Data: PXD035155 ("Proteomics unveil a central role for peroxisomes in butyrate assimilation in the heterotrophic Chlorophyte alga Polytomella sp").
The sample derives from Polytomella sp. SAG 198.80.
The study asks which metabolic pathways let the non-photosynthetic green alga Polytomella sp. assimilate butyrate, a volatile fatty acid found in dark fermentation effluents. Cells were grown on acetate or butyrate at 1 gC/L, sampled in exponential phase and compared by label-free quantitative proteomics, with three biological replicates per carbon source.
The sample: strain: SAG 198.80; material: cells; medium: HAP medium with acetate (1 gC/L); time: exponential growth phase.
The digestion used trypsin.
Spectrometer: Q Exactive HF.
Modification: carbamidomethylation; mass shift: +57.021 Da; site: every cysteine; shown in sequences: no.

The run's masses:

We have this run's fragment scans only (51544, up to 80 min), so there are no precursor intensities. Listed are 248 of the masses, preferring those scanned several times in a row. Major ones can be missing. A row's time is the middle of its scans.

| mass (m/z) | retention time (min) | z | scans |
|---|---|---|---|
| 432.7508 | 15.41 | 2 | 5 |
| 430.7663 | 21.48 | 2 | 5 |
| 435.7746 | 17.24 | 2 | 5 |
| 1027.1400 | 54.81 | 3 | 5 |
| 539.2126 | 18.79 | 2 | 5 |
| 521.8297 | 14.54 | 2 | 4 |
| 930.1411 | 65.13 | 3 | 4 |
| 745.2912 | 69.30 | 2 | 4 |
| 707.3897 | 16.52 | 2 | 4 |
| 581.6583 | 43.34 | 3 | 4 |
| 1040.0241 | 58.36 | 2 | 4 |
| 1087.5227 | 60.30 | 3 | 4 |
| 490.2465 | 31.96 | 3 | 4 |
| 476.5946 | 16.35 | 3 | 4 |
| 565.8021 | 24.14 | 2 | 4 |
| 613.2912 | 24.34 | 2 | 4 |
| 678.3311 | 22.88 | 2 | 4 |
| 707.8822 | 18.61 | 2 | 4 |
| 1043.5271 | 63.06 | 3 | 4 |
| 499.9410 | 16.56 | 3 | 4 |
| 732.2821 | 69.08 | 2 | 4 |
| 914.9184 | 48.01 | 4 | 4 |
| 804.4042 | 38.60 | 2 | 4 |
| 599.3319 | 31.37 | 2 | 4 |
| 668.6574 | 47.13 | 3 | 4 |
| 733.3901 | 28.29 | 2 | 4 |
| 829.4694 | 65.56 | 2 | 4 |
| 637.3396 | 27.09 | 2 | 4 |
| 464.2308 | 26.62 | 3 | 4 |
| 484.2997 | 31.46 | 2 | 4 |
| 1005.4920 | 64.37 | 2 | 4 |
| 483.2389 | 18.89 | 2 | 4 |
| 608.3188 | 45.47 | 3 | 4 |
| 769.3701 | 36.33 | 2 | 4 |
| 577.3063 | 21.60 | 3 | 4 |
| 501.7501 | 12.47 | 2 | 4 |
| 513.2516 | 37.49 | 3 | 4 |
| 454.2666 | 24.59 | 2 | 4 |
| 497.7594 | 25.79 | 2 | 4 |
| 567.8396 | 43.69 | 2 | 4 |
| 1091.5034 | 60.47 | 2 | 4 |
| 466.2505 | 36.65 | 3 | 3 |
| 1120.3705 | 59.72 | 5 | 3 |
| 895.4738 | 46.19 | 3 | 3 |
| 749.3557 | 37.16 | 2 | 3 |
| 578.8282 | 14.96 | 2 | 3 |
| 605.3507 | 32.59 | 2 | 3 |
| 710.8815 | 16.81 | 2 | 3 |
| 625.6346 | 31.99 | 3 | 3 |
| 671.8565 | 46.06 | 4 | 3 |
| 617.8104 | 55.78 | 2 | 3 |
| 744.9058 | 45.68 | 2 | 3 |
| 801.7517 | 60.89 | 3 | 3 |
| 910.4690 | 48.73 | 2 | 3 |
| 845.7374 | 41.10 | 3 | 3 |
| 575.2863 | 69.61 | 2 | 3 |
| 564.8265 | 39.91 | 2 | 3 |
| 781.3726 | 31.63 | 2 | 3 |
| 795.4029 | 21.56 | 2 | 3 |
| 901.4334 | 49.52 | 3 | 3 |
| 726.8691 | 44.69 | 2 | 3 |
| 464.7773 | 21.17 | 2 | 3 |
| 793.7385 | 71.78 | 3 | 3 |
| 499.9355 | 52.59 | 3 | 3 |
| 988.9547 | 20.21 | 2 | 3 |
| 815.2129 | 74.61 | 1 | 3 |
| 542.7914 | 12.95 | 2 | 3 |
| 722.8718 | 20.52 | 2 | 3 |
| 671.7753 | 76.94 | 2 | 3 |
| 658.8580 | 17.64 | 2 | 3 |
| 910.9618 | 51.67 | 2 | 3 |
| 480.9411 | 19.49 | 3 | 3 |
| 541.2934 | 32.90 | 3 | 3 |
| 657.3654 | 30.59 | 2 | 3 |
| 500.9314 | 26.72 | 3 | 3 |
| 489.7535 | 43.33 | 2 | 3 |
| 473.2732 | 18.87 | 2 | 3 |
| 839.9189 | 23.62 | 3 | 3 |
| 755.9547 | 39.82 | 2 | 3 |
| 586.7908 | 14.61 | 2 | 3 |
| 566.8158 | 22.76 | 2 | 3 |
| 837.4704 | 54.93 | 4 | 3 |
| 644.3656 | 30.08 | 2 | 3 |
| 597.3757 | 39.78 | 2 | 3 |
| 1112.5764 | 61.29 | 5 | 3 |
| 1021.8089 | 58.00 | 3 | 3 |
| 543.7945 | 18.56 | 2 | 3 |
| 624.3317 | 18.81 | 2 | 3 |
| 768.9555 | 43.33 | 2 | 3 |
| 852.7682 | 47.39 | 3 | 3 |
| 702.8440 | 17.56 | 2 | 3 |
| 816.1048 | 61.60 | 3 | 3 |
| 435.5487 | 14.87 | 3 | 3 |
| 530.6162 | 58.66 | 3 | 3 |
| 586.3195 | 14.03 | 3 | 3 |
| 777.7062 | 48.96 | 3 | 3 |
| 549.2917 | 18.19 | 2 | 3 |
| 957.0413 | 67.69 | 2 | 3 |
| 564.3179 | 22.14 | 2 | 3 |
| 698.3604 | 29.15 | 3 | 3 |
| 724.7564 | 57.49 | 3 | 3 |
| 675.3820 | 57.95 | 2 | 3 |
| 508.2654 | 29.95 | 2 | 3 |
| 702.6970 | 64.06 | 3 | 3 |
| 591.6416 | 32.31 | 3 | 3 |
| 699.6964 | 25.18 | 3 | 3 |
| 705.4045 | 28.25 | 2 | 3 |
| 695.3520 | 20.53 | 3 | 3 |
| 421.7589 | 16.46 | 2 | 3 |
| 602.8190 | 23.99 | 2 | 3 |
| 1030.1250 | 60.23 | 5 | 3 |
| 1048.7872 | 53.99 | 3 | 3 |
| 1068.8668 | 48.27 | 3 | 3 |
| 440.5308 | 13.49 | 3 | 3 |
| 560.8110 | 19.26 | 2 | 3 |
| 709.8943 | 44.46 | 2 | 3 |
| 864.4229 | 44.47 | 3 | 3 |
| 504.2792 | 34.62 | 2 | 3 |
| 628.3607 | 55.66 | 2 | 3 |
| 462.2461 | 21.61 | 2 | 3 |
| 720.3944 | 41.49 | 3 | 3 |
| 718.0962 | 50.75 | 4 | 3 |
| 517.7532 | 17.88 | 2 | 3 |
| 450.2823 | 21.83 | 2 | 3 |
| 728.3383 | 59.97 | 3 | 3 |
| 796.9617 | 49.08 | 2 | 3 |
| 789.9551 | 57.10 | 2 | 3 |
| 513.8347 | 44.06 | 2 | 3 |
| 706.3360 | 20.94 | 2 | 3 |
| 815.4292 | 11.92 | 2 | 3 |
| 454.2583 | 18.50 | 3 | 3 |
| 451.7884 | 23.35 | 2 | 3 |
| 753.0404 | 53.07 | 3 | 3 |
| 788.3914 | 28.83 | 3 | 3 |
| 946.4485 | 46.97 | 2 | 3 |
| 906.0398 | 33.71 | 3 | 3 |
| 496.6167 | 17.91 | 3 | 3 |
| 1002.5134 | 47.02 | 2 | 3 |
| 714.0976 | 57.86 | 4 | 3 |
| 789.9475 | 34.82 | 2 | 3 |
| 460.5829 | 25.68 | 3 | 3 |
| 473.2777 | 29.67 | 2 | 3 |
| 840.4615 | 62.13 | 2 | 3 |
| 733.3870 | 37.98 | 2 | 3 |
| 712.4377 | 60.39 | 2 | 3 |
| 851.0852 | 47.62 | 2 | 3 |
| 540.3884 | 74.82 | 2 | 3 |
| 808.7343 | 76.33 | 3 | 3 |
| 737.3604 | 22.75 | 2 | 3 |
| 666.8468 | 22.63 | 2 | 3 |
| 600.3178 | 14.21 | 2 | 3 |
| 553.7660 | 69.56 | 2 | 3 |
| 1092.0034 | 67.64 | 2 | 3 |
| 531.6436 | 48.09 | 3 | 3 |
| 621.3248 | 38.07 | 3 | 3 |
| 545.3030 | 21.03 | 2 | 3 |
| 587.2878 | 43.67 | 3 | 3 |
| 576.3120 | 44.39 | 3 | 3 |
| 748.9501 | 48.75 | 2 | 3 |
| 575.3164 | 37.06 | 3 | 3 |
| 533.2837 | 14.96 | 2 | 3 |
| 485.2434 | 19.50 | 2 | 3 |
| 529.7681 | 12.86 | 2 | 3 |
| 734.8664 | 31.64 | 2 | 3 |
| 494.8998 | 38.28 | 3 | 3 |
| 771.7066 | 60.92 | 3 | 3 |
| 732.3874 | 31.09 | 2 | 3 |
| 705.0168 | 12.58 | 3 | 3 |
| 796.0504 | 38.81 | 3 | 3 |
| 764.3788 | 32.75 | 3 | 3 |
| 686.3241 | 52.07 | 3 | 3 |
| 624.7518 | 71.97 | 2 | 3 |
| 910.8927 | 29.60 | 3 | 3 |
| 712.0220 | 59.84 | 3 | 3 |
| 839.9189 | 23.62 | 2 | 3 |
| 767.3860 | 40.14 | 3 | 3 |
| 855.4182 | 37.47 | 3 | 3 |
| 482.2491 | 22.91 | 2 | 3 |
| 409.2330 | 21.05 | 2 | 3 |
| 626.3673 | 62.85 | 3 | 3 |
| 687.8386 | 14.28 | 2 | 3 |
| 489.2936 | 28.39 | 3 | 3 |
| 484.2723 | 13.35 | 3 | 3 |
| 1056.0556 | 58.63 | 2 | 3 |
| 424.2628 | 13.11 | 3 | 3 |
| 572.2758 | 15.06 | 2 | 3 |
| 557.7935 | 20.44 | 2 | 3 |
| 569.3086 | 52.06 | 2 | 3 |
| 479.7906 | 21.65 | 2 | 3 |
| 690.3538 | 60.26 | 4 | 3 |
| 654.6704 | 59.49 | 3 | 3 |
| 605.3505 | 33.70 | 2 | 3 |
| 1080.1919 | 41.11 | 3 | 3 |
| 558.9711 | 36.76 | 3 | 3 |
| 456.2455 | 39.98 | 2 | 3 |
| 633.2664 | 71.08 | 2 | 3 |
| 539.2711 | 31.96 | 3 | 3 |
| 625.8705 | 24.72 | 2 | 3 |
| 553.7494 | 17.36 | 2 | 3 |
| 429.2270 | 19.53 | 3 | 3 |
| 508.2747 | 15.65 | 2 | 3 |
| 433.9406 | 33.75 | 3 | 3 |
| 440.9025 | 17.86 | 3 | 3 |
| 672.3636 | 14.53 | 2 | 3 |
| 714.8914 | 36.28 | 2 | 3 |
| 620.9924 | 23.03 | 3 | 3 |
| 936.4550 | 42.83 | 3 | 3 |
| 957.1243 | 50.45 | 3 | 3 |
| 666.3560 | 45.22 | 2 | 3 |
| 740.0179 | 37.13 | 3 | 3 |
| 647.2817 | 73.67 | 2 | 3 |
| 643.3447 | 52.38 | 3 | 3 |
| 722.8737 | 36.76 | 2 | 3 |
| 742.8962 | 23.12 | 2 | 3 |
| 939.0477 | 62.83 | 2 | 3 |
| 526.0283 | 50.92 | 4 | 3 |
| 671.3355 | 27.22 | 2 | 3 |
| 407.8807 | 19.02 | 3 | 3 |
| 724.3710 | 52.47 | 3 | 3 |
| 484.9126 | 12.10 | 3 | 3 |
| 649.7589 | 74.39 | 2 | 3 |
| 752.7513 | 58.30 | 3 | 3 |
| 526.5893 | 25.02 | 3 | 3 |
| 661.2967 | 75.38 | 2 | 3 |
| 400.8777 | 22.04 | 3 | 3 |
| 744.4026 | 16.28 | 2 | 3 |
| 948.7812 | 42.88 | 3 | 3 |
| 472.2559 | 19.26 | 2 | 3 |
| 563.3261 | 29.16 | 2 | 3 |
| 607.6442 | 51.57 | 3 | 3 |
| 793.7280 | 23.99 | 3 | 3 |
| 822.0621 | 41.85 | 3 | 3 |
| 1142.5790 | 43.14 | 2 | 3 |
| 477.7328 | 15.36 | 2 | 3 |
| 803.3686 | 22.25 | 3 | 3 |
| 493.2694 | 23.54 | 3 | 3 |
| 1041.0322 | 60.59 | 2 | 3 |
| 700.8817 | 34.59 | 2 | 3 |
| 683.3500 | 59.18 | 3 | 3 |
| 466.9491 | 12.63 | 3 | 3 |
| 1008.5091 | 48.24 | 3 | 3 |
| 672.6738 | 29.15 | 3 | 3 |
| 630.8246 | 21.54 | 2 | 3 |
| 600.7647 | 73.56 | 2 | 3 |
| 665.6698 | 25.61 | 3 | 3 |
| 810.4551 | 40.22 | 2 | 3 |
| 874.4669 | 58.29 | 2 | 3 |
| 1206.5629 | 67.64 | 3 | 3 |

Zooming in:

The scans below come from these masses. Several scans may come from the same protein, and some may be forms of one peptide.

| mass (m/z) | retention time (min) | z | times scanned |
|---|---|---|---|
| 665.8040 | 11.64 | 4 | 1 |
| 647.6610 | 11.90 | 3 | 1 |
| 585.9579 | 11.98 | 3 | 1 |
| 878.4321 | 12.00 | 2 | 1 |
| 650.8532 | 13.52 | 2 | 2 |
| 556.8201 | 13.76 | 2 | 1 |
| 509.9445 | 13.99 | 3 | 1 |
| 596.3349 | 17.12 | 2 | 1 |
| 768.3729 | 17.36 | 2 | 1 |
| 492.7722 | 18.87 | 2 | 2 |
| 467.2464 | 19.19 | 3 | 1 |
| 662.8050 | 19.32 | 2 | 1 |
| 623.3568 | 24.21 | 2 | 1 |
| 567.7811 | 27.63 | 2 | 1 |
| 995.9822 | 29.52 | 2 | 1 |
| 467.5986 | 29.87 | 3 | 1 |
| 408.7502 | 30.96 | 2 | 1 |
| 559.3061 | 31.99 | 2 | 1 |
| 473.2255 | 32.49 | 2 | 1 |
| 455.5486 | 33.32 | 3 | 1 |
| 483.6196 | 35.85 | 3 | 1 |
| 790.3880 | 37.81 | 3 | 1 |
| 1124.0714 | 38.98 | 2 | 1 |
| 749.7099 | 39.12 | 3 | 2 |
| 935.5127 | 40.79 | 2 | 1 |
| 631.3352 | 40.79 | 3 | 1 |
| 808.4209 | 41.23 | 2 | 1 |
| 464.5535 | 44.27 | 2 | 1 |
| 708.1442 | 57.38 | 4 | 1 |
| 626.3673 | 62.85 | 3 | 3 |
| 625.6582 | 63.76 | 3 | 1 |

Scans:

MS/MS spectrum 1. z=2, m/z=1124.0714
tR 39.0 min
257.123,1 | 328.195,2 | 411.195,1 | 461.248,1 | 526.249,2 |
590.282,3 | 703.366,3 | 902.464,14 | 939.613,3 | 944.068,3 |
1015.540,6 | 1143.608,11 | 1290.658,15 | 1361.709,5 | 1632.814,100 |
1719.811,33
Proposed peptide: GAGAVTASPSSAFQLAQLEAQSR, probability 90%
Assignments:
461.25  y4
590.28  y5
703.37  y6
902.46  y8
1015.54  y9
1143.61  y10
1290.66  y11
1361.71  y12
1632.81  y15
257.12  b4

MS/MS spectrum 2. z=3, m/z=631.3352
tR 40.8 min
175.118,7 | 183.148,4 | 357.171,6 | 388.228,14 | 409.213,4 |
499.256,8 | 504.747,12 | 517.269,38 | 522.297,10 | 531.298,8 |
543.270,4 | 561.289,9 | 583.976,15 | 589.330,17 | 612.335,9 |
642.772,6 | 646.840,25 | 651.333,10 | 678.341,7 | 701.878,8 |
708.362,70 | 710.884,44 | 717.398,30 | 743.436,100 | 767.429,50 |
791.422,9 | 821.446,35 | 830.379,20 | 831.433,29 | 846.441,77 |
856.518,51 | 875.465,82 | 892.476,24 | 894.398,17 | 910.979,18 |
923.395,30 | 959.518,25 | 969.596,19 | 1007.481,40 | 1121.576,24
Proposed peptide: AASELKDGEILLLENVR with a sodium ion in place of a proton (+21.982 Da) (unlocalised), probability 90%
Assignments:
175.12  y1
388.23  y3
517.27  y4
743.44  y6
856.52  y7
969.60  y8
589.33  y10 2+
646.84  y11 2+
710.88  y12 2+
767.43  y13 2+
875.47  y15 2+
583.98  y15 3+
910.98  y16 2+
923.40  b9
499.26  y4-H2O
701.88  y12-H2O 2+
357.17  internal LEN

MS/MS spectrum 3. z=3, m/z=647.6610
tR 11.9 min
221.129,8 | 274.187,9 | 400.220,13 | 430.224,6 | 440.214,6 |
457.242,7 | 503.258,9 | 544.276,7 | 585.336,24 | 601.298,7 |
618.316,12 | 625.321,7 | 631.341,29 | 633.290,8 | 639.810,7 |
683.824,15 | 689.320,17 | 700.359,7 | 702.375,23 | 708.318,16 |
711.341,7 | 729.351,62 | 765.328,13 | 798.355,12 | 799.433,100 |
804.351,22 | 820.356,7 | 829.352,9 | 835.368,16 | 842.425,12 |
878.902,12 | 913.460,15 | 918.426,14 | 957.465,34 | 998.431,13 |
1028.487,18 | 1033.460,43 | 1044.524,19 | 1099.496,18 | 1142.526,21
Proposed peptide: KAADASGQIDANPAGEQGLK, probability 99%
Assignments:
631.34  y6
702.38  y7
799.43  y8
400.22  y8 2+
913.46  y9
457.24  b5
544.28  b6
601.30  b7
729.35  b8
842.43  b9
957.47  b10
1028.49  b11
1142.53  b12
440.21  b5-NH3
711.34  b8-H2O

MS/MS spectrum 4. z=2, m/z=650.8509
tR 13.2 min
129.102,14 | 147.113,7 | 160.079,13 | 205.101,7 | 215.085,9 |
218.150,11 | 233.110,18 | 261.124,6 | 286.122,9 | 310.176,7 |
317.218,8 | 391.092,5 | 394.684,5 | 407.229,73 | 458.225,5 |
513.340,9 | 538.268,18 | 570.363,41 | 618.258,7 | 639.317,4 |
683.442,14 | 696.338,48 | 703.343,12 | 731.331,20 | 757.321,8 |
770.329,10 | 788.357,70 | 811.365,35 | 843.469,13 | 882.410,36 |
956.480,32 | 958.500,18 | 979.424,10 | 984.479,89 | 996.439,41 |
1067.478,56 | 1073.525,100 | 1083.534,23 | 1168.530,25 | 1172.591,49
Proposed peptide: KVDDCIGPVVAK, probability 99%
Assignments:
147.11  y1
218.15  y2
317.22  y3
513.34  y5
570.36  y6
683.44  y7
843.47  y8
958.50  y9
1073.53  y10
1172.59  y11
458.23  b4
618.26  b5
731.33  b6
788.36  b7
394.68  b7 2+
984.48  b9
1083.53  b10
129.10  y1-H2O
703.34  a6
956.48  a9
391.09  internal DDC
Probably co-isolated: MTANADGTMPYK, charge 2, m/z 650.29; its peaks: y2 310.18, y3 407.23, y4 538.27, y5 639.32, y6 696.34, y7 811.37, y9 996.44, y10 1067.48, y11 1168.53

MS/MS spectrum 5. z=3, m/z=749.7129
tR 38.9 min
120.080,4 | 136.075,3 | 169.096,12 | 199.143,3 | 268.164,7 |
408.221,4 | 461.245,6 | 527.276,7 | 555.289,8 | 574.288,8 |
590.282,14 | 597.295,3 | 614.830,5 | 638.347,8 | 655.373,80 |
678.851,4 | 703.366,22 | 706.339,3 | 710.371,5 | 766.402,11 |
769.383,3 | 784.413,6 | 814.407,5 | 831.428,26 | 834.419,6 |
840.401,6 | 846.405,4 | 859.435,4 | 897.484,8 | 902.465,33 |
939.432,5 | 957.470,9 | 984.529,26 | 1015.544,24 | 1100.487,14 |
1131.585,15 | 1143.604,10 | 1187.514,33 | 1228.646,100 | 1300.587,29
Same neutral mass as scan 1, in a different charge state and at about the same time. Recurring here: scan 1's y4, y5, y6, y8, y9 and y10.
Proposed peptide: GAGAVTASPSSAFQLAQLEAQSR, probability 90%
Assignments:
461.25  y4
590.28  y5
703.37  y6
831.43  y7
902.47  y8
1015.54  y9
1143.60  y10
957.47  b12
814.41  y7-NH3
597.30  b8-H2O
939.43  b12-H2O
120.08  Imm-F
Probably co-isolated: VVLSSDEDVFGGFK, charge 2, m/z 749.87; its peaks: b2 199.14, y4 408.22, y5 555.29, y7 769.38, y10 1100.49, y11 1187.51

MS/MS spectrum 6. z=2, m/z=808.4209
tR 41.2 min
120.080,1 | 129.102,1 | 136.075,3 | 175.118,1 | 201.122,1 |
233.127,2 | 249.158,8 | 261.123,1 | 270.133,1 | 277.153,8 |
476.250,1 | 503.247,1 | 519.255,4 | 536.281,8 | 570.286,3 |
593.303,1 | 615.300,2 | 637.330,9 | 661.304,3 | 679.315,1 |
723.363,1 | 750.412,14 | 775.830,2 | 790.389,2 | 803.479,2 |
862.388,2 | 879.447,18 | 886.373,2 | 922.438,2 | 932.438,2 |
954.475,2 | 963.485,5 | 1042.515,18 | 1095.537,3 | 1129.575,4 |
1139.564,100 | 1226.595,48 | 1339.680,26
Proposed peptide: LYLSPYELTPTYR, probability 99%
Assignments:
175.12  y1
536.28  y4
637.33  y5
750.41  y6
879.45  y7
1042.52  y8
1139.56  y9
570.29  y9 2+
1226.60  y10
1339.68  y11
277.15  b2
519.26  y4-NH3
249.16  a2
201.12  internal LS
233.13  internal PY-CO
261.12  internal PY
503.25  internal PYEL
136.08  Imm-Y

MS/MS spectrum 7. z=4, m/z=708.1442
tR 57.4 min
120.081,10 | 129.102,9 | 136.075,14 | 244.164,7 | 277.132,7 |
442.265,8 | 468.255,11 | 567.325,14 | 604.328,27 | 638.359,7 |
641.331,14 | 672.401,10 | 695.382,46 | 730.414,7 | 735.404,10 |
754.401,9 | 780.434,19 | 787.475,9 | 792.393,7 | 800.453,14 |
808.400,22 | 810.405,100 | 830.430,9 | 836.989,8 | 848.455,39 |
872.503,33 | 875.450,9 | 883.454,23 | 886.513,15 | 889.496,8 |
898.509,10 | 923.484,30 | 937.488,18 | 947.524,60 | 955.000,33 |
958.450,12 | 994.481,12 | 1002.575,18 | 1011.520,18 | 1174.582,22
Proposed peptide: YLKPAVAGFLLEKELAYLDGAVSHPK, probability 99%
Assignments:
244.16  y2
468.26  y4
567.33  y5
638.36  y6
695.38  y7
810.41  y8
923.48  y9
889.50  y25 3+
672.40  b6
800.45  b8
947.52  b9
780.43  b14 2+
836.99  b15 2+
872.50  b16 2+
129.10  y1-H2O
792.39  y8-H2O
442.27  internal KELA
120.08  Imm-F
136.08  Imm-Y

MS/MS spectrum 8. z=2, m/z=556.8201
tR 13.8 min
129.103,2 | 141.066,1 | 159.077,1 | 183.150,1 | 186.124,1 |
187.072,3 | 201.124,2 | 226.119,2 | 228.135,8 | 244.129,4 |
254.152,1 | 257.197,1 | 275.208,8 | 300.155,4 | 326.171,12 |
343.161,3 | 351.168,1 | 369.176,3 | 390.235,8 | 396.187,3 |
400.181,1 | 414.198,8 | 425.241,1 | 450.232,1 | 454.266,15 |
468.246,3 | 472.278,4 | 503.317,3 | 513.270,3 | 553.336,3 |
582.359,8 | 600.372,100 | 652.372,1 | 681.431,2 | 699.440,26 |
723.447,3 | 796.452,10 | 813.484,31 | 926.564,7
Proposed peptide: ADLNVPLDKK, probability 99%
Assignments:
275.21  y2
390.24  y3
503.32  y4
600.37  y5
699.44  y6
813.48  y7
926.56  y8
187.07  b2
300.16  b3
414.20  b4
513.27  b5
129.10  y1-H2O
257.20  y2-H2O
582.36  y5-H2O
681.43  y6-H2O
796.45  y7-NH3
396.19  b4-H2O
159.08  a2
228.14  internal LN
244.13  internal DK
326.17  internal PLD
343.16  internal DLN
425.24  internal VPLD
454.27  internal PLDK

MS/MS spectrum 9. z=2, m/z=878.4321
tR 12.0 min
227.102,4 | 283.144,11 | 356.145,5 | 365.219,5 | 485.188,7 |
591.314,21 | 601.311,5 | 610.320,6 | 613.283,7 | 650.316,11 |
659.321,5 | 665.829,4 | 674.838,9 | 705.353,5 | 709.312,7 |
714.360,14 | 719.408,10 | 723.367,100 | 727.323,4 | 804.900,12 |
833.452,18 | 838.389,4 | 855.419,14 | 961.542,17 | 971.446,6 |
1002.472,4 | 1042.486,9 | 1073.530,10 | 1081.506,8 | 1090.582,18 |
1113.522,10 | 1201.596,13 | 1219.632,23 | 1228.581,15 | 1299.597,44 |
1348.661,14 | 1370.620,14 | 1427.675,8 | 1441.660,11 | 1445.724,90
Proposed peptide: FYPEEEKNKPEFAK, probability 99%
Assignments:
365.22  y3
591.31  y5
719.41  y6
833.45  y7
961.54  y8
1090.58  y9
1219.63  y10
610.32  y10 2+
674.84  y11 2+
1445.72  y12
723.37  y12 2+
804.90  y13 2+
601.31  y10-H2O 2+
665.83  y11-H2O 2+
714.36  y12-H2O 2+
283.14  a2
227.10  internal PE
356.15  internal PEE
485.19  internal PEEE
613.28  internal PEEEK
727.32  internal PEEEKN

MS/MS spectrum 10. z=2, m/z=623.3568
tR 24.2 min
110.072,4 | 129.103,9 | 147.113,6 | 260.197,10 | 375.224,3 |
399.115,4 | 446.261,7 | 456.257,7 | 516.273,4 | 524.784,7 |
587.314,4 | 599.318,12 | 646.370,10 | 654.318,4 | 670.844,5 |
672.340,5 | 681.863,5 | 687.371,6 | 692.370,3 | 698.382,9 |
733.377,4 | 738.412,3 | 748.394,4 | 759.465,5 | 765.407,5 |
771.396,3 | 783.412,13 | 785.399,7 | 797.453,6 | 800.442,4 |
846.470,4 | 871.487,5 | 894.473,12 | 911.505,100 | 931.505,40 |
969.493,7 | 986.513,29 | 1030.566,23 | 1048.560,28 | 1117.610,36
Proposed peptide: KSVGDLSIADLK, probability 99%
Assignments:
147.11  y1
260.20  y2
375.22  y3
446.26  y4
646.37  y6
759.47  y7
931.51  y9
1030.57  y10
1117.61  y11
687.37  b7
800.44  b8
871.49  b9
986.51  b10
129.10  y1-H2O
783.41  b8-NH3
969.49  b10-NH3

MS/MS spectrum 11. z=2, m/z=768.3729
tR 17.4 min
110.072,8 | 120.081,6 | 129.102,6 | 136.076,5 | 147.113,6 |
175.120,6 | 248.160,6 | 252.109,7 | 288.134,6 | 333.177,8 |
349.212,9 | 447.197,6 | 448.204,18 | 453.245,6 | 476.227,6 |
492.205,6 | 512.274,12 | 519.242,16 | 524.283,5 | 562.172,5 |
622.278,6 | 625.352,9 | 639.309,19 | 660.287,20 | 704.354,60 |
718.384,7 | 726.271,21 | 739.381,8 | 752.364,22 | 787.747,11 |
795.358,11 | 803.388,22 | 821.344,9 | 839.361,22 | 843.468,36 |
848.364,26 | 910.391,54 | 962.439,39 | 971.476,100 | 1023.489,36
Proposed peptide: HNDTEEIALYTTK picked at isotope +1, probability 99%
Assignments:
147.11  y1
248.16  y2
349.21  y3
512.27  y4
625.35  y5
252.11  b2
726.27  b6
839.36  b7
910.39  b8
1023.49  b9
129.10  y1-H2O
821.34  b7-H2O
110.07  Imm-H
136.08  Imm-Y

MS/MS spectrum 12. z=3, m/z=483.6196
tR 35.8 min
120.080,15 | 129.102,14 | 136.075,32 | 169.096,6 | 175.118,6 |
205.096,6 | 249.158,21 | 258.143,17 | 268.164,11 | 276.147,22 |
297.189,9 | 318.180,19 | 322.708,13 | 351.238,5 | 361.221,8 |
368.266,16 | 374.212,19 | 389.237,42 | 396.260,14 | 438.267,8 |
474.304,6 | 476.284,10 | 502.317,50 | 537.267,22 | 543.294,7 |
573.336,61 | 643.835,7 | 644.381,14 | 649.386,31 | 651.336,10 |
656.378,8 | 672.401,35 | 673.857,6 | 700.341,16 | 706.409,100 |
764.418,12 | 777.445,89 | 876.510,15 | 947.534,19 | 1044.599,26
Proposed peptide: YLKPAVAGFLLEK, probability 99%
Assignments:
389.24  y3
502.32  y4
649.39  y5
706.41  y6
777.45  y7
876.51  y8
1044.60  y10
573.34  b5
672.40  b6
947.53  b9
129.10  y1-H2O
258.14  y2-H2O
249.16  a2
169.10  internal PA
205.10  internal GF
268.16  internal PAV
297.19  internal KPA
318.18  internal GFL
396.26  internal KPAV
120.08  Imm-F
136.08  Imm-Y

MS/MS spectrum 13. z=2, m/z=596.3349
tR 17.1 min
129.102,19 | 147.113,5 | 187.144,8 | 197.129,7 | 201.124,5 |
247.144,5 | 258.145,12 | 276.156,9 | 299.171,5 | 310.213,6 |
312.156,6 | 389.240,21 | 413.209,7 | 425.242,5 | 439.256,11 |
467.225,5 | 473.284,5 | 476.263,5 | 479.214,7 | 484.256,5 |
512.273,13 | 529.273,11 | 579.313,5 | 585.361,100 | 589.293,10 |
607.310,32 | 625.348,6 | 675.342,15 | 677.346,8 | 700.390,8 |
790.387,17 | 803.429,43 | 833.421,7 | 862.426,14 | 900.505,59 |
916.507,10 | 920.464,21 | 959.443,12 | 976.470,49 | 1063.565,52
Proposed peptide: KYSLDPVIEK, probability 99%
Assignments:
147.11  y1
276.16  y2
389.24  y3
585.36  y5
700.39  y6
900.51  y8
1063.57  y9
607.31  b5
803.43  b7
916.51  b8
129.10  y1-H2O
258.15  y2-H2O
589.29  b5-H2O
579.31  a5
197.13  internal PV
201.12  internal SL
310.21  internal PVI
312.16  internal DPV
425.24  internal LDPV
439.26  internal PVIE
479.21  internal YSLD

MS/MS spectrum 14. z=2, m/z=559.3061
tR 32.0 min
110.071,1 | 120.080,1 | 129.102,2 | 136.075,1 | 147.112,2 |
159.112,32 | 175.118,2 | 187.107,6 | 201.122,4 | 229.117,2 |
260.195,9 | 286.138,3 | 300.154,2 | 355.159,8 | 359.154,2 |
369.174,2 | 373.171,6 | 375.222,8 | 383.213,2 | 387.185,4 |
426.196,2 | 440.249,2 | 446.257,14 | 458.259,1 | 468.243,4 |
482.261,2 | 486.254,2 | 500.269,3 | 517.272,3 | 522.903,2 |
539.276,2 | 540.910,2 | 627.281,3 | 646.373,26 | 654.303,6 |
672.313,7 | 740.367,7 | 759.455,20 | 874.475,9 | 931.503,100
Relative to scan 10, the neutral mass is about 128.10 Da lighter. Shared peaks include scan 10's y1, y2, y3, y4, y6, y7 and y9.
Proposed peptide: SVGDLSIADLK, probability 99%
Assignments:
147.11  y1
260.20  y2
375.22  y3
446.26  y4
646.37  y6
759.46  y7
874.48  y8
931.50  y9
187.11  b2
359.15  b4
129.10  y1-H2O
159.11  a2
201.12  internal LS
229.12  internal DL
286.14  internal GDL
300.15  internal IAD
373.17  internal GDLS
387.19  internal SIAD

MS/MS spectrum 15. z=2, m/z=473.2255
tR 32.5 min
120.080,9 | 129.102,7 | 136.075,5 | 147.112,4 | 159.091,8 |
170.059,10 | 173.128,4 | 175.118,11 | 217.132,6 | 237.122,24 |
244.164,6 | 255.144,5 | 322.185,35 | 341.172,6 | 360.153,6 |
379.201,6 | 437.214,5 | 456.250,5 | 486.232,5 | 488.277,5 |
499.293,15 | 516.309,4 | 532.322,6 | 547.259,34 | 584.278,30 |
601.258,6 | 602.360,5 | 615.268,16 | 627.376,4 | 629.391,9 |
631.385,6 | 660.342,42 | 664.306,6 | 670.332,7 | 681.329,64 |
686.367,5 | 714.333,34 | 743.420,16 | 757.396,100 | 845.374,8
Proposed peptide: TYPFDFR, probability 99%
Assignments:
175.12  y1
322.19  y2
437.21  y3
584.28  y4
681.33  y5
341.17  y5 2+
664.31  y5-NH3
237.12  a2
360.15  internal PFD
120.08  Imm-F
136.08  Imm-Y

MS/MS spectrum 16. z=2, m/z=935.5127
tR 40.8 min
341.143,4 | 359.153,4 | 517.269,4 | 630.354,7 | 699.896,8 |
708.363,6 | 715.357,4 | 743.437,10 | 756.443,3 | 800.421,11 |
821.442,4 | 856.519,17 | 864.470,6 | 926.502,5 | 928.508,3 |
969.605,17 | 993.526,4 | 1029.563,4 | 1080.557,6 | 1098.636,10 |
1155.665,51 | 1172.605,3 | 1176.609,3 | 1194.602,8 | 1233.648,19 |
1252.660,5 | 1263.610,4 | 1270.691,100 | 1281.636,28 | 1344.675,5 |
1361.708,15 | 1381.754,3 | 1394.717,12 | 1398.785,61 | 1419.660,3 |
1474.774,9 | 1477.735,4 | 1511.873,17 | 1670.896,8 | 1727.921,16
Against scan 2, this peptide measures about 21.97 Da lighter. Recurring here: scan 2's y4, y6, y7 and y8. Moved by the same mass, divided by the ion's charge: scan 2's y12 2+ to 699.90, y13 2+ to 756.44, y15 2+ to 864.47.
Proposed peptide: AASELKDGEILLLENVR, probability 99%
Assignments:
517.27  y4
630.35  y5
743.44  y6
856.52  y7
969.61  y8
1098.64  y9
1155.67  y10
1270.69  y11
1398.79  y12
699.90  y12 2+
1511.87  y13
756.44  y13 2+
864.47  y15 2+
359.15  b4
715.36  b7
1381.75  y12-NH3
341.14  b4-H2O
926.50  prec-H2O 2+
Probably co-isolated: AVQQSTGTVAMGPVIQGFTKPVNDLSR, charge 3, m/z 934.49; its peaks: y7 800.42, y8 928.51, y9 1029.56, y11 1233.65, y12 1361.71, y16 1727.92

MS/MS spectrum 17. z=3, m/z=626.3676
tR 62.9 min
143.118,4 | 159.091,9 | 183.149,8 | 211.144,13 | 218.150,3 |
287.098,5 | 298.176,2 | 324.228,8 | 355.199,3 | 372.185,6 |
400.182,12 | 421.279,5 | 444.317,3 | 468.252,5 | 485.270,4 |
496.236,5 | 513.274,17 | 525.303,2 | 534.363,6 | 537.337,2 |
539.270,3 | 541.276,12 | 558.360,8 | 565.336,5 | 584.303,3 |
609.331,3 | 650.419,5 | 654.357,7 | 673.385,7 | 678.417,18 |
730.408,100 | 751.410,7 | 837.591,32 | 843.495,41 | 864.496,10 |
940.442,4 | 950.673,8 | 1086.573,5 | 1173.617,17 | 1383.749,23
Proposed peptide: not identified

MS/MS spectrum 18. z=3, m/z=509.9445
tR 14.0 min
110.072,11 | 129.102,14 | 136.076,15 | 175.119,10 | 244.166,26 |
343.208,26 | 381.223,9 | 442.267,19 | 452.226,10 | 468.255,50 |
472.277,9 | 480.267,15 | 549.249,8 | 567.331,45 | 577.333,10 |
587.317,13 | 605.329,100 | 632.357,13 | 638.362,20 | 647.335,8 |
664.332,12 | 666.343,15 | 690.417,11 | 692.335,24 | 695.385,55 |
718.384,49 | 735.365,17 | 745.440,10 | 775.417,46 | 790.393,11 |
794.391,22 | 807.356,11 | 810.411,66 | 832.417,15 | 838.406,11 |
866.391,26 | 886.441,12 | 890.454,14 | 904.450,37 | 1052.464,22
Compared with scan 7, this peptide measures about 1301.74 Da lighter. The peaks in common include that scan's y2, y4, y5, y6, y7 and y8.
Proposed peptide: KELAYLDGAVSHPK, probability 99%
Assignments:
244.17  y2
381.22  y3
468.26  y4
567.33  y5
638.36  y6
695.39  y7
810.41  y8
442.27  b4
605.33  b5
890.45  b8
129.10  y1-H2O
587.32  b5-H2O
577.33  a5
110.07  Imm-H
136.08  Imm-Y

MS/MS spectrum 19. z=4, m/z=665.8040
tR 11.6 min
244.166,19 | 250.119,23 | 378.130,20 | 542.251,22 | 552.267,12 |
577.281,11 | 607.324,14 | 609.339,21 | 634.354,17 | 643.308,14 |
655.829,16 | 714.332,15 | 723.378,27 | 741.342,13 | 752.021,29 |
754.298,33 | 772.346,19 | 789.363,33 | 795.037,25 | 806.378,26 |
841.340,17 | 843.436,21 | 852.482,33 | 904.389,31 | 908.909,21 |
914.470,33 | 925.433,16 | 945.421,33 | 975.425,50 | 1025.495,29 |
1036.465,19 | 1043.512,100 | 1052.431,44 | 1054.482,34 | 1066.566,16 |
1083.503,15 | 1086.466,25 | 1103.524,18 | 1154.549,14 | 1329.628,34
Proposed peptide: NYELEERDPNAPEKADGTEEEPK, probability 90%
Assignments:
244.17  y2
789.36  y7
904.39  y8
975.43  y9
1103.52  y10
552.27  y10 2+
1329.63  y12
806.38  y15 2+
714.33  y19 3+
752.02  y20 3+
795.04  y21 3+
250.12  a2

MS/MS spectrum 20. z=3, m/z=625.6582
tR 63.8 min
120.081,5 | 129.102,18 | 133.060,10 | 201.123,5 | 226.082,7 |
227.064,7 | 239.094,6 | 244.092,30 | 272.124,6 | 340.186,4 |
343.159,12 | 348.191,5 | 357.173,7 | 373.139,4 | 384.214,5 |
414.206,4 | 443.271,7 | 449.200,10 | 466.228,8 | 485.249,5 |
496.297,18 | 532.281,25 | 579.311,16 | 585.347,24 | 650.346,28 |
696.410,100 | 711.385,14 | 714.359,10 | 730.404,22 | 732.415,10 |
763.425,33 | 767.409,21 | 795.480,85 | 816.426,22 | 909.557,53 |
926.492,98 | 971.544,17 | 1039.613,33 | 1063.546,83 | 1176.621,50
Proposed peptide: DQVDQLLHYLALW[+31.9898]TK, probability 90%
Assignments:
466.23  y3
579.31  y4
650.35  y5
763.43  y6
926.49  y7
1063.55  y8
532.28  y8 2+
1176.62  y9
244.09  b2
343.16  b3
129.10  y1-H2O
449.20  y3-NH3
226.08  b2-H2O
227.06  b2-NH3
348.19  internal YLA
357.17  internal DQL
485.25  internal HYLA

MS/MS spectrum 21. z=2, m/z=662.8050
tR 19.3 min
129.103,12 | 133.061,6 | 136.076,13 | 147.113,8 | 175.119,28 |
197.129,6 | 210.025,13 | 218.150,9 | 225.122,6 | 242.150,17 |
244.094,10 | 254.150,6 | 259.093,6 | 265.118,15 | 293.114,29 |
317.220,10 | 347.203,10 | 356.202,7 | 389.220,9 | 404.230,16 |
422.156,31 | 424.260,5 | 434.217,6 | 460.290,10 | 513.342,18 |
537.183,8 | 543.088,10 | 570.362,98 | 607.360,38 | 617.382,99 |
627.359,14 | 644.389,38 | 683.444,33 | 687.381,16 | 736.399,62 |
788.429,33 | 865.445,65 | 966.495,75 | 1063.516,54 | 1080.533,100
Proposed peptide: DQNTEEFITAR picked at isotope +1, probability 95%
Assignments:
175.12  y1
347.20  y3
460.29  y4
607.36  y5
736.40  y6
865.45  y7
966.50  y8
1080.53  y9
244.09  b2
1063.52  y9-NH3
259.09  internal EE

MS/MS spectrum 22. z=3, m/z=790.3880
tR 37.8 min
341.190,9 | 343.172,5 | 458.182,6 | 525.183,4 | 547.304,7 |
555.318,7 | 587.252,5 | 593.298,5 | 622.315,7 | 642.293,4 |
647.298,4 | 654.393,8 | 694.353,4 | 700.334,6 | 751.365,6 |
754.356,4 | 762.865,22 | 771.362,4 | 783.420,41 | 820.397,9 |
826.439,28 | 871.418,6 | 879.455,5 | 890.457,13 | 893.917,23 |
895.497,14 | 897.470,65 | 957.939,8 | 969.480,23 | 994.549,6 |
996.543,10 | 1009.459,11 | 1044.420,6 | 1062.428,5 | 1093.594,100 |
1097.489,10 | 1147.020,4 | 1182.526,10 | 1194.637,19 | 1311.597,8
Proposed peptide: ASGWGGAICDSLTPVAGDVTIHGK, probability 90%
Assignments:
341.19  y3
555.32  y5
654.39  y6
826.44  y8
897.47  y9
996.54  y10
1093.59  y11
547.30  y11 2+
1194.64  y12
587.25  b7
700.33  b8
1062.43  b11
879.46  y9-H2O
1044.42  b11-H2O

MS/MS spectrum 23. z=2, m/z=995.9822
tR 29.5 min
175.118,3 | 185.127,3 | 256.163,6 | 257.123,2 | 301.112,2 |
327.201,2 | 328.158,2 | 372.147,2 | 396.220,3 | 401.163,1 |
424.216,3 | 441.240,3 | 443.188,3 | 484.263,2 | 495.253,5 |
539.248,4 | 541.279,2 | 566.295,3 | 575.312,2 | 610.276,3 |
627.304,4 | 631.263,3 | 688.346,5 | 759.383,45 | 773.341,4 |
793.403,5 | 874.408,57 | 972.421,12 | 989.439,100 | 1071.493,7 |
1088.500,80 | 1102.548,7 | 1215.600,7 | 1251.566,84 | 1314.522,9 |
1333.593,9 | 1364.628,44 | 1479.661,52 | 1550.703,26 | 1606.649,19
Proposed peptide: ALAANADLYVN[+0.9840]DAFGTAHR, probability 99%
Assignments:
175.12  y1
484.26  y4
541.28  y5
688.35  y6
759.38  y7
874.41  y8
989.44  y9
1088.50  y10
1251.57  y11
1364.63  y12
1479.66  y13
1550.70  y14
185.13  b2
256.16  b3
327.20  b4
441.24  b5
627.30  b7
972.42  y9-NH3
424.22  b5-NH3
495.25  b6-NH3
610.28  b7-NH3
257.12  internal AAN
301.11  internal NAD
328.16  internal AANA
372.15  internal ANAD
401.16  internal VN[+0.9840]DA

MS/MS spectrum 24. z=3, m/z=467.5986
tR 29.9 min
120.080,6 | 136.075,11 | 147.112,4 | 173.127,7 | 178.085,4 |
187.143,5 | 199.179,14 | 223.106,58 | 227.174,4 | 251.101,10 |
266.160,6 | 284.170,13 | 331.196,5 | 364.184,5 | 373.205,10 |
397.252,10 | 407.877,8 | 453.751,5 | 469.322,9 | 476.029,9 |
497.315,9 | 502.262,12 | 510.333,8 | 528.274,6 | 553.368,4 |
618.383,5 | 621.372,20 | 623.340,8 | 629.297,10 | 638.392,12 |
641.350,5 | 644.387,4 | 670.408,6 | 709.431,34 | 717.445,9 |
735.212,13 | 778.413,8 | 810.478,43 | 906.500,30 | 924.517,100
Proposed peptide: SYIINTAQLLHK, probability 99%
Assignments:
147.11  y1
284.17  y2
397.25  y3
510.33  y4
638.39  y5
709.43  y6
810.48  y7
924.52  y8
251.10  b2
364.18  b3
266.16  y2-H2O
621.37  y5-NH3
906.50  y8-H2O
223.11  a2
199.18  internal II-CO
227.17  internal II
136.08  Imm-Y

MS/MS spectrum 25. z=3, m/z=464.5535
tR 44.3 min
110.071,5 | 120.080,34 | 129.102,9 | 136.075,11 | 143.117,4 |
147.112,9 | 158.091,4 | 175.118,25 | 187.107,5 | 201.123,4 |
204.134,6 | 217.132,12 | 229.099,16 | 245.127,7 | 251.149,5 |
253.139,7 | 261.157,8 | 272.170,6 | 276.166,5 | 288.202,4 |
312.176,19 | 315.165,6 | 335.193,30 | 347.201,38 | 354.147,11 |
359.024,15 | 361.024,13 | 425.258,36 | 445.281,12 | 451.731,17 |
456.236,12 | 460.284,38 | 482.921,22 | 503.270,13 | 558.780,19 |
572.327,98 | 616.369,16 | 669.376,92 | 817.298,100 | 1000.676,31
Proposed peptide: no peptide assigned

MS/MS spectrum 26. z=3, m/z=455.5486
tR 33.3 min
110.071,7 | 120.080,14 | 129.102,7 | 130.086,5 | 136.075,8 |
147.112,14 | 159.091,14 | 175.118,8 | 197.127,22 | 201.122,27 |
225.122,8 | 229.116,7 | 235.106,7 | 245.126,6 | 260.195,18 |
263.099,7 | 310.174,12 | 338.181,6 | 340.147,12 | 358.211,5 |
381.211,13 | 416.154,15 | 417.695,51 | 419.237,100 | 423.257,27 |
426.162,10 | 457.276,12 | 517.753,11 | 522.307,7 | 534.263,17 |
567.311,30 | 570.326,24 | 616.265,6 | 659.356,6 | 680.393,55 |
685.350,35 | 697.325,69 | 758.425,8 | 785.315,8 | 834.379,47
Proposed peptide: GSWSIHYDPFR, probability 99%
Assignments:
175.12  y1
419.24  y3
534.26  y4
697.33  y5
834.38  y6
417.70  y6 2+
517.75  y8 2+
201.12  internal SI
245.13  internal PF
338.18  internal SIH
416.15  internal HYD
110.07  Imm-H
120.08  Imm-F
136.08  Imm-Y
159.09  Imm-W

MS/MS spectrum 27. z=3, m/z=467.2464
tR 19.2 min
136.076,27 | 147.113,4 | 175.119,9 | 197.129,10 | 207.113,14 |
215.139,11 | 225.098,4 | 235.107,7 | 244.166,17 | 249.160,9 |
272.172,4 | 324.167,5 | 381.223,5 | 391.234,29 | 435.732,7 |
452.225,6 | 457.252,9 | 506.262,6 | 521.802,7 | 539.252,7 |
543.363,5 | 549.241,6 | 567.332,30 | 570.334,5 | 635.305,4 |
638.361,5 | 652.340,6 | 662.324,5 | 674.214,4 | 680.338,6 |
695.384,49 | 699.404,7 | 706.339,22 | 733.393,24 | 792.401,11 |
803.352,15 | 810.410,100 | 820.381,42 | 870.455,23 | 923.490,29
Against scan 18, the neutral mass is about 128.09 Da lighter. The peaks in common include scan 18's y2, y3, y6, y7 and y8.
Proposed peptide: ELAYLDGAVSHPK, probability 99%
Assignments:
147.11  y1
244.17  y2
381.22  y3
638.36  y6
695.38  y7
810.41  y8
923.49  y9
792.40  y8-H2O
215.14  a2
207.11  internal AY-CO
225.10  internal SH
235.11  internal AY
324.17  internal VSH
136.08  Imm-Y

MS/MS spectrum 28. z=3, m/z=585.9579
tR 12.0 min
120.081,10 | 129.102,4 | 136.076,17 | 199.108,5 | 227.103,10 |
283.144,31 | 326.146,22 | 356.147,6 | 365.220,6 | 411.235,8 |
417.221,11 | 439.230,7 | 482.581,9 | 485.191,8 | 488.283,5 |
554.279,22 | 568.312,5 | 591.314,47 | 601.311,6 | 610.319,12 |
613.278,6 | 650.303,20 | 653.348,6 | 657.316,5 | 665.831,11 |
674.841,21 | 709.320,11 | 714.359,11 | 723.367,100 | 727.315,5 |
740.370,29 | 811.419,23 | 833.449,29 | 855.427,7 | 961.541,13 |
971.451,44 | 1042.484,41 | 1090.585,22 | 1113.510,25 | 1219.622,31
Same neutral mass as scan 9, in a different charge state and at about the same time. Recurring here: scan 9's y5, y7, y8, y9, y10, y10 2+, y11 2+ and y12 2+.
Proposed peptide: FYPEEEKNKPEFAK, probability 99%
Assignments:
365.22  y3
591.31  y5
833.45  y7
961.54  y8
1090.59  y9
1219.62  y10
610.32  y10 2+
674.84  y11 2+
723.37  y12 2+
482.58  y12 3+
129.10  y1-H2O
601.31  y10-H2O 2+
665.83  y11-H2O 2+
714.36  y12-H2O 2+
283.14  a2
199.11  internal PE-CO
227.10  internal PE
356.15  internal PEE
613.28  internal PEEEK
120.08  Imm-F
136.08  Imm-Y

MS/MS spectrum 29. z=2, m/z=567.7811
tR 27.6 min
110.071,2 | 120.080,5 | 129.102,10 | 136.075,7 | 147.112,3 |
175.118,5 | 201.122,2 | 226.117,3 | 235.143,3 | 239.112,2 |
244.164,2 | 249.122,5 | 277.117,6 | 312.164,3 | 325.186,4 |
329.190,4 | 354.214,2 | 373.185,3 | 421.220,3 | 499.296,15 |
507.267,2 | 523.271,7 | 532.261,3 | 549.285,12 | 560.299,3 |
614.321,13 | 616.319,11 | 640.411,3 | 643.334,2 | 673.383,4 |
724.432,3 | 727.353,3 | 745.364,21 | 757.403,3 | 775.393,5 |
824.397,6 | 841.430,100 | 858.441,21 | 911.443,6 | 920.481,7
Proposed peptide: FEIMDGAPVR, probability 99%
Assignments:
175.12  y1
499.30  y5
614.32  y6
745.36  y7
373.19  y7 2+
858.44  y8
277.12  b2
354.21  y3-NH3
727.35  y7-H2O
249.12  a2
226.12  internal GAP
325.19  internal GAPV
120.08  Imm-F

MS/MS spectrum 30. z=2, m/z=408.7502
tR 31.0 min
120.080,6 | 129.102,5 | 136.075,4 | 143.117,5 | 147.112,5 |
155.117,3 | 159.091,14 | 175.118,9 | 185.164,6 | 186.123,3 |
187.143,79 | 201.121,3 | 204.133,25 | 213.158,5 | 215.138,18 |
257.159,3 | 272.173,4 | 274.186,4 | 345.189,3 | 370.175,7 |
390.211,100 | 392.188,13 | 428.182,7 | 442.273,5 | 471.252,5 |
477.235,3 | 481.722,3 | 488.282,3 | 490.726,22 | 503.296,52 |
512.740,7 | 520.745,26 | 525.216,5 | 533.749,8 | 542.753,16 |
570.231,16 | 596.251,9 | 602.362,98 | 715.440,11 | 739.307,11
Proposed peptide: TLVLWGK, probability 99%
Assignments:
147.11  y1
204.13  y2
390.21  y3
503.30  y4
602.36  y5
715.44  y6
215.14  b2
129.10  y1-H2O
186.12  y2-H2O
187.14  a2
185.16  internal LV-CO
213.16  internal LV
159.09  Imm-W

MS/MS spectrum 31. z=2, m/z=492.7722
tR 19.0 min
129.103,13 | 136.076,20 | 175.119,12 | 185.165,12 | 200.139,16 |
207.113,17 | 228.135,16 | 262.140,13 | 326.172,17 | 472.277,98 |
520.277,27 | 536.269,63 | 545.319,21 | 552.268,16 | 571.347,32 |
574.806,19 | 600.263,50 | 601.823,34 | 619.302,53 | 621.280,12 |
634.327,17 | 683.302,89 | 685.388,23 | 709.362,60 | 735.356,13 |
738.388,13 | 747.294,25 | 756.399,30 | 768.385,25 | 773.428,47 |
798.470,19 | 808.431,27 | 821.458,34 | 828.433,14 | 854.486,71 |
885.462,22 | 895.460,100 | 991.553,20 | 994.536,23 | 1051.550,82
Relative to scan 8, the neutral mass is about 128.10 Da lighter. Moved by the same mass: scan 8's y3 to 262.14 (y2 here), y5 to 472.28 (y4 here), y6 to 571.35 (y5 here), y7 to 685.39 (y6 here), y8 to 798.47 (y7 here).
Proposed peptide: ADLNVPLDK, probability 90%
Assignments:
262.14  y2
472.28  y4
571.35  y5
685.39  y6
798.47  y7
129.10  y1-H2O

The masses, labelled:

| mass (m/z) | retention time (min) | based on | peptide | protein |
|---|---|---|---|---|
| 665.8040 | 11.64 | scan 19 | NYELEERDPNAPEKADGTEEEPK | Radial spoke head protein 9 homolog (A0A7S0V3D7) |
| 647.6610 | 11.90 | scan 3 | KAADASGQIDANPAGEQGLK | Uncharacterized protein (A0A7S0UQN2) |
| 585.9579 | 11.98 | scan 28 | FYPEEEKNKPEFAK | Phosphoglycerate kinase (A6XGS2) |
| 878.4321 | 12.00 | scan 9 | FYPEEEKNKPEFAK | Phosphoglycerate kinase (A6XGS2) |
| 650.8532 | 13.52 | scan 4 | KVDDCIGPVVAK | Phosphoglycerate kinase (A6XGS2) |
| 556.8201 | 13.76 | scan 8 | ADLNVPLDKK | Phosphoglycerate kinase (A6XGS2) |
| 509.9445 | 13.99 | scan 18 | KELAYLDGAVSHPK | Phosphoglycerate kinase (A6XGS2) |
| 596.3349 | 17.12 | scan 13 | KYSLDPVIEK | Phosphoglycerate kinase (A6XGS2) |
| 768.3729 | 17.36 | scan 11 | HNDTEEIALYTTK picked at isotope +1 | Uncharacterized protein (A0A7S0UQN2) |
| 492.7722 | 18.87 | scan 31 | ADLNVPLDK | Phosphoglycerate kinase (A6XGS2) |
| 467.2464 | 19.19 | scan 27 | ELAYLDGAVSHPK | Phosphoglycerate kinase (A6XGS2) |
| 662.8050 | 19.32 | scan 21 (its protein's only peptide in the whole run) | DQNTEEFITAR picked at isotope +1 | Uncharacterized protein (A0A7S0UUM7) (rests on one peptide) |
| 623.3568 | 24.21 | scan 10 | KSVGDLSIADLK | Phosphoglycerate kinase (A6XGS2) |
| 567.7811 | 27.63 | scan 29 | FEIMDGAPVR | Uncharacterized protein (A0A7S0UQN2) |
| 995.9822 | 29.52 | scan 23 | ALAANADLYVN[+0.9840]DAFGTAHR | Phosphoglycerate kinase (A6XGS2) |
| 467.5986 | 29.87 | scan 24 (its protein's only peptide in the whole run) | SYIINTAQLLHK | OPA3-like protein (A0A7S0YP67) (rests on one peptide) |
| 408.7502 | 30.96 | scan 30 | TLVLWGK | Radial spoke head protein 9 homolog (A0A7S0V3D7) |
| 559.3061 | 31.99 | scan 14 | SVGDLSIADLK | Phosphoglycerate kinase (A6XGS2) |
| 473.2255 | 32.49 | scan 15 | TYPFDFR | Uncharacterized protein (A0A7S0UQN2) |
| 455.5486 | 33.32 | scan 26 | GSWSIHYDPFR | Radial spoke head protein 9 homolog (A0A7S0V3D7) |
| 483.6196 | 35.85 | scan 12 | YLKPAVAGFLLEK | Phosphoglycerate kinase (A6XGS2) |
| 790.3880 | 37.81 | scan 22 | ASGWGGAICDSLTPVAGDVTIHGK | Isochorismatase-like domain-containing protein (A0A7S0VCW5) |
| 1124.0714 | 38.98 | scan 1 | GAGAVTASPSSAFQLAQLEAQSR | Uncharacterized protein (A0A7S0V278) |
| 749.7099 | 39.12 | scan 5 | GAGAVTASPSSAFQLAQLEAQSR | Uncharacterized protein (A0A7S0V278) |
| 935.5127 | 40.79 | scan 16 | AASELKDGEILLLENVR | Phosphoglycerate kinase (A6XGS2) |
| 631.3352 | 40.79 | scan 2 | AASELKDGEILLLENVR and a sodium ion in place of a proton (+21.982 Da), position not fixed by the fragments | Phosphoglycerate kinase (A6XGS2) |
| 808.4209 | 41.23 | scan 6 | LYLSPYELTPTYR | Uncharacterized protein (A0A7S0UQN2) |
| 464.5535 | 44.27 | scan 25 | not assigned | - |
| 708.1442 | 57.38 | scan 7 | YLKPAVAGFLLEKELAYLDGAVSHPK | Phosphoglycerate kinase (A6XGS2) |
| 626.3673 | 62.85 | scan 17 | not assigned | - |
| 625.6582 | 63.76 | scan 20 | DQVDQLLHYLALW[+31.9898]TK | Uncharacterized protein (A0A7S0V278) |

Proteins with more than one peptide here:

- Scans 1, 5 and 20: 2 peptides of Uncharacterized protein (PPAR00522_LOCUS13500, A0A7S0V278, Polytomella parva). These scans cover residues 8-30 and 76-90 of its 232 residues.
- Scans 2, 4, 7, 8, 9, 10, 12, 13, 14, 16, 18, 23, 27, 28 and 31: 13 peptides of Phosphoglycerate kinase (A6XGS2, Polytomella parva). These scans cover residues 39-50, 58-67, 110-119, 130-191 and 202-227 of its 259 residues.
- Scans 3, 6, 11, 15 and 29: 5 peptides of Uncharacterized protein (PPAR00522_LOCUS756, A0A7S0UQN2, Polytomella parva). These scans cover residues 37-49, 109-115, 238-247, 255-267 and 302-321 of its 325 residues.
- Scans 19, 26 and 30: 3 peptides of Radial spoke head protein 9 homolog (PPAR00522_LOCUS14047, A0A7S0V3D7, Polytomella parva). These scans cover residues 45-51, 119-141 and 216-226 of its 268 residues.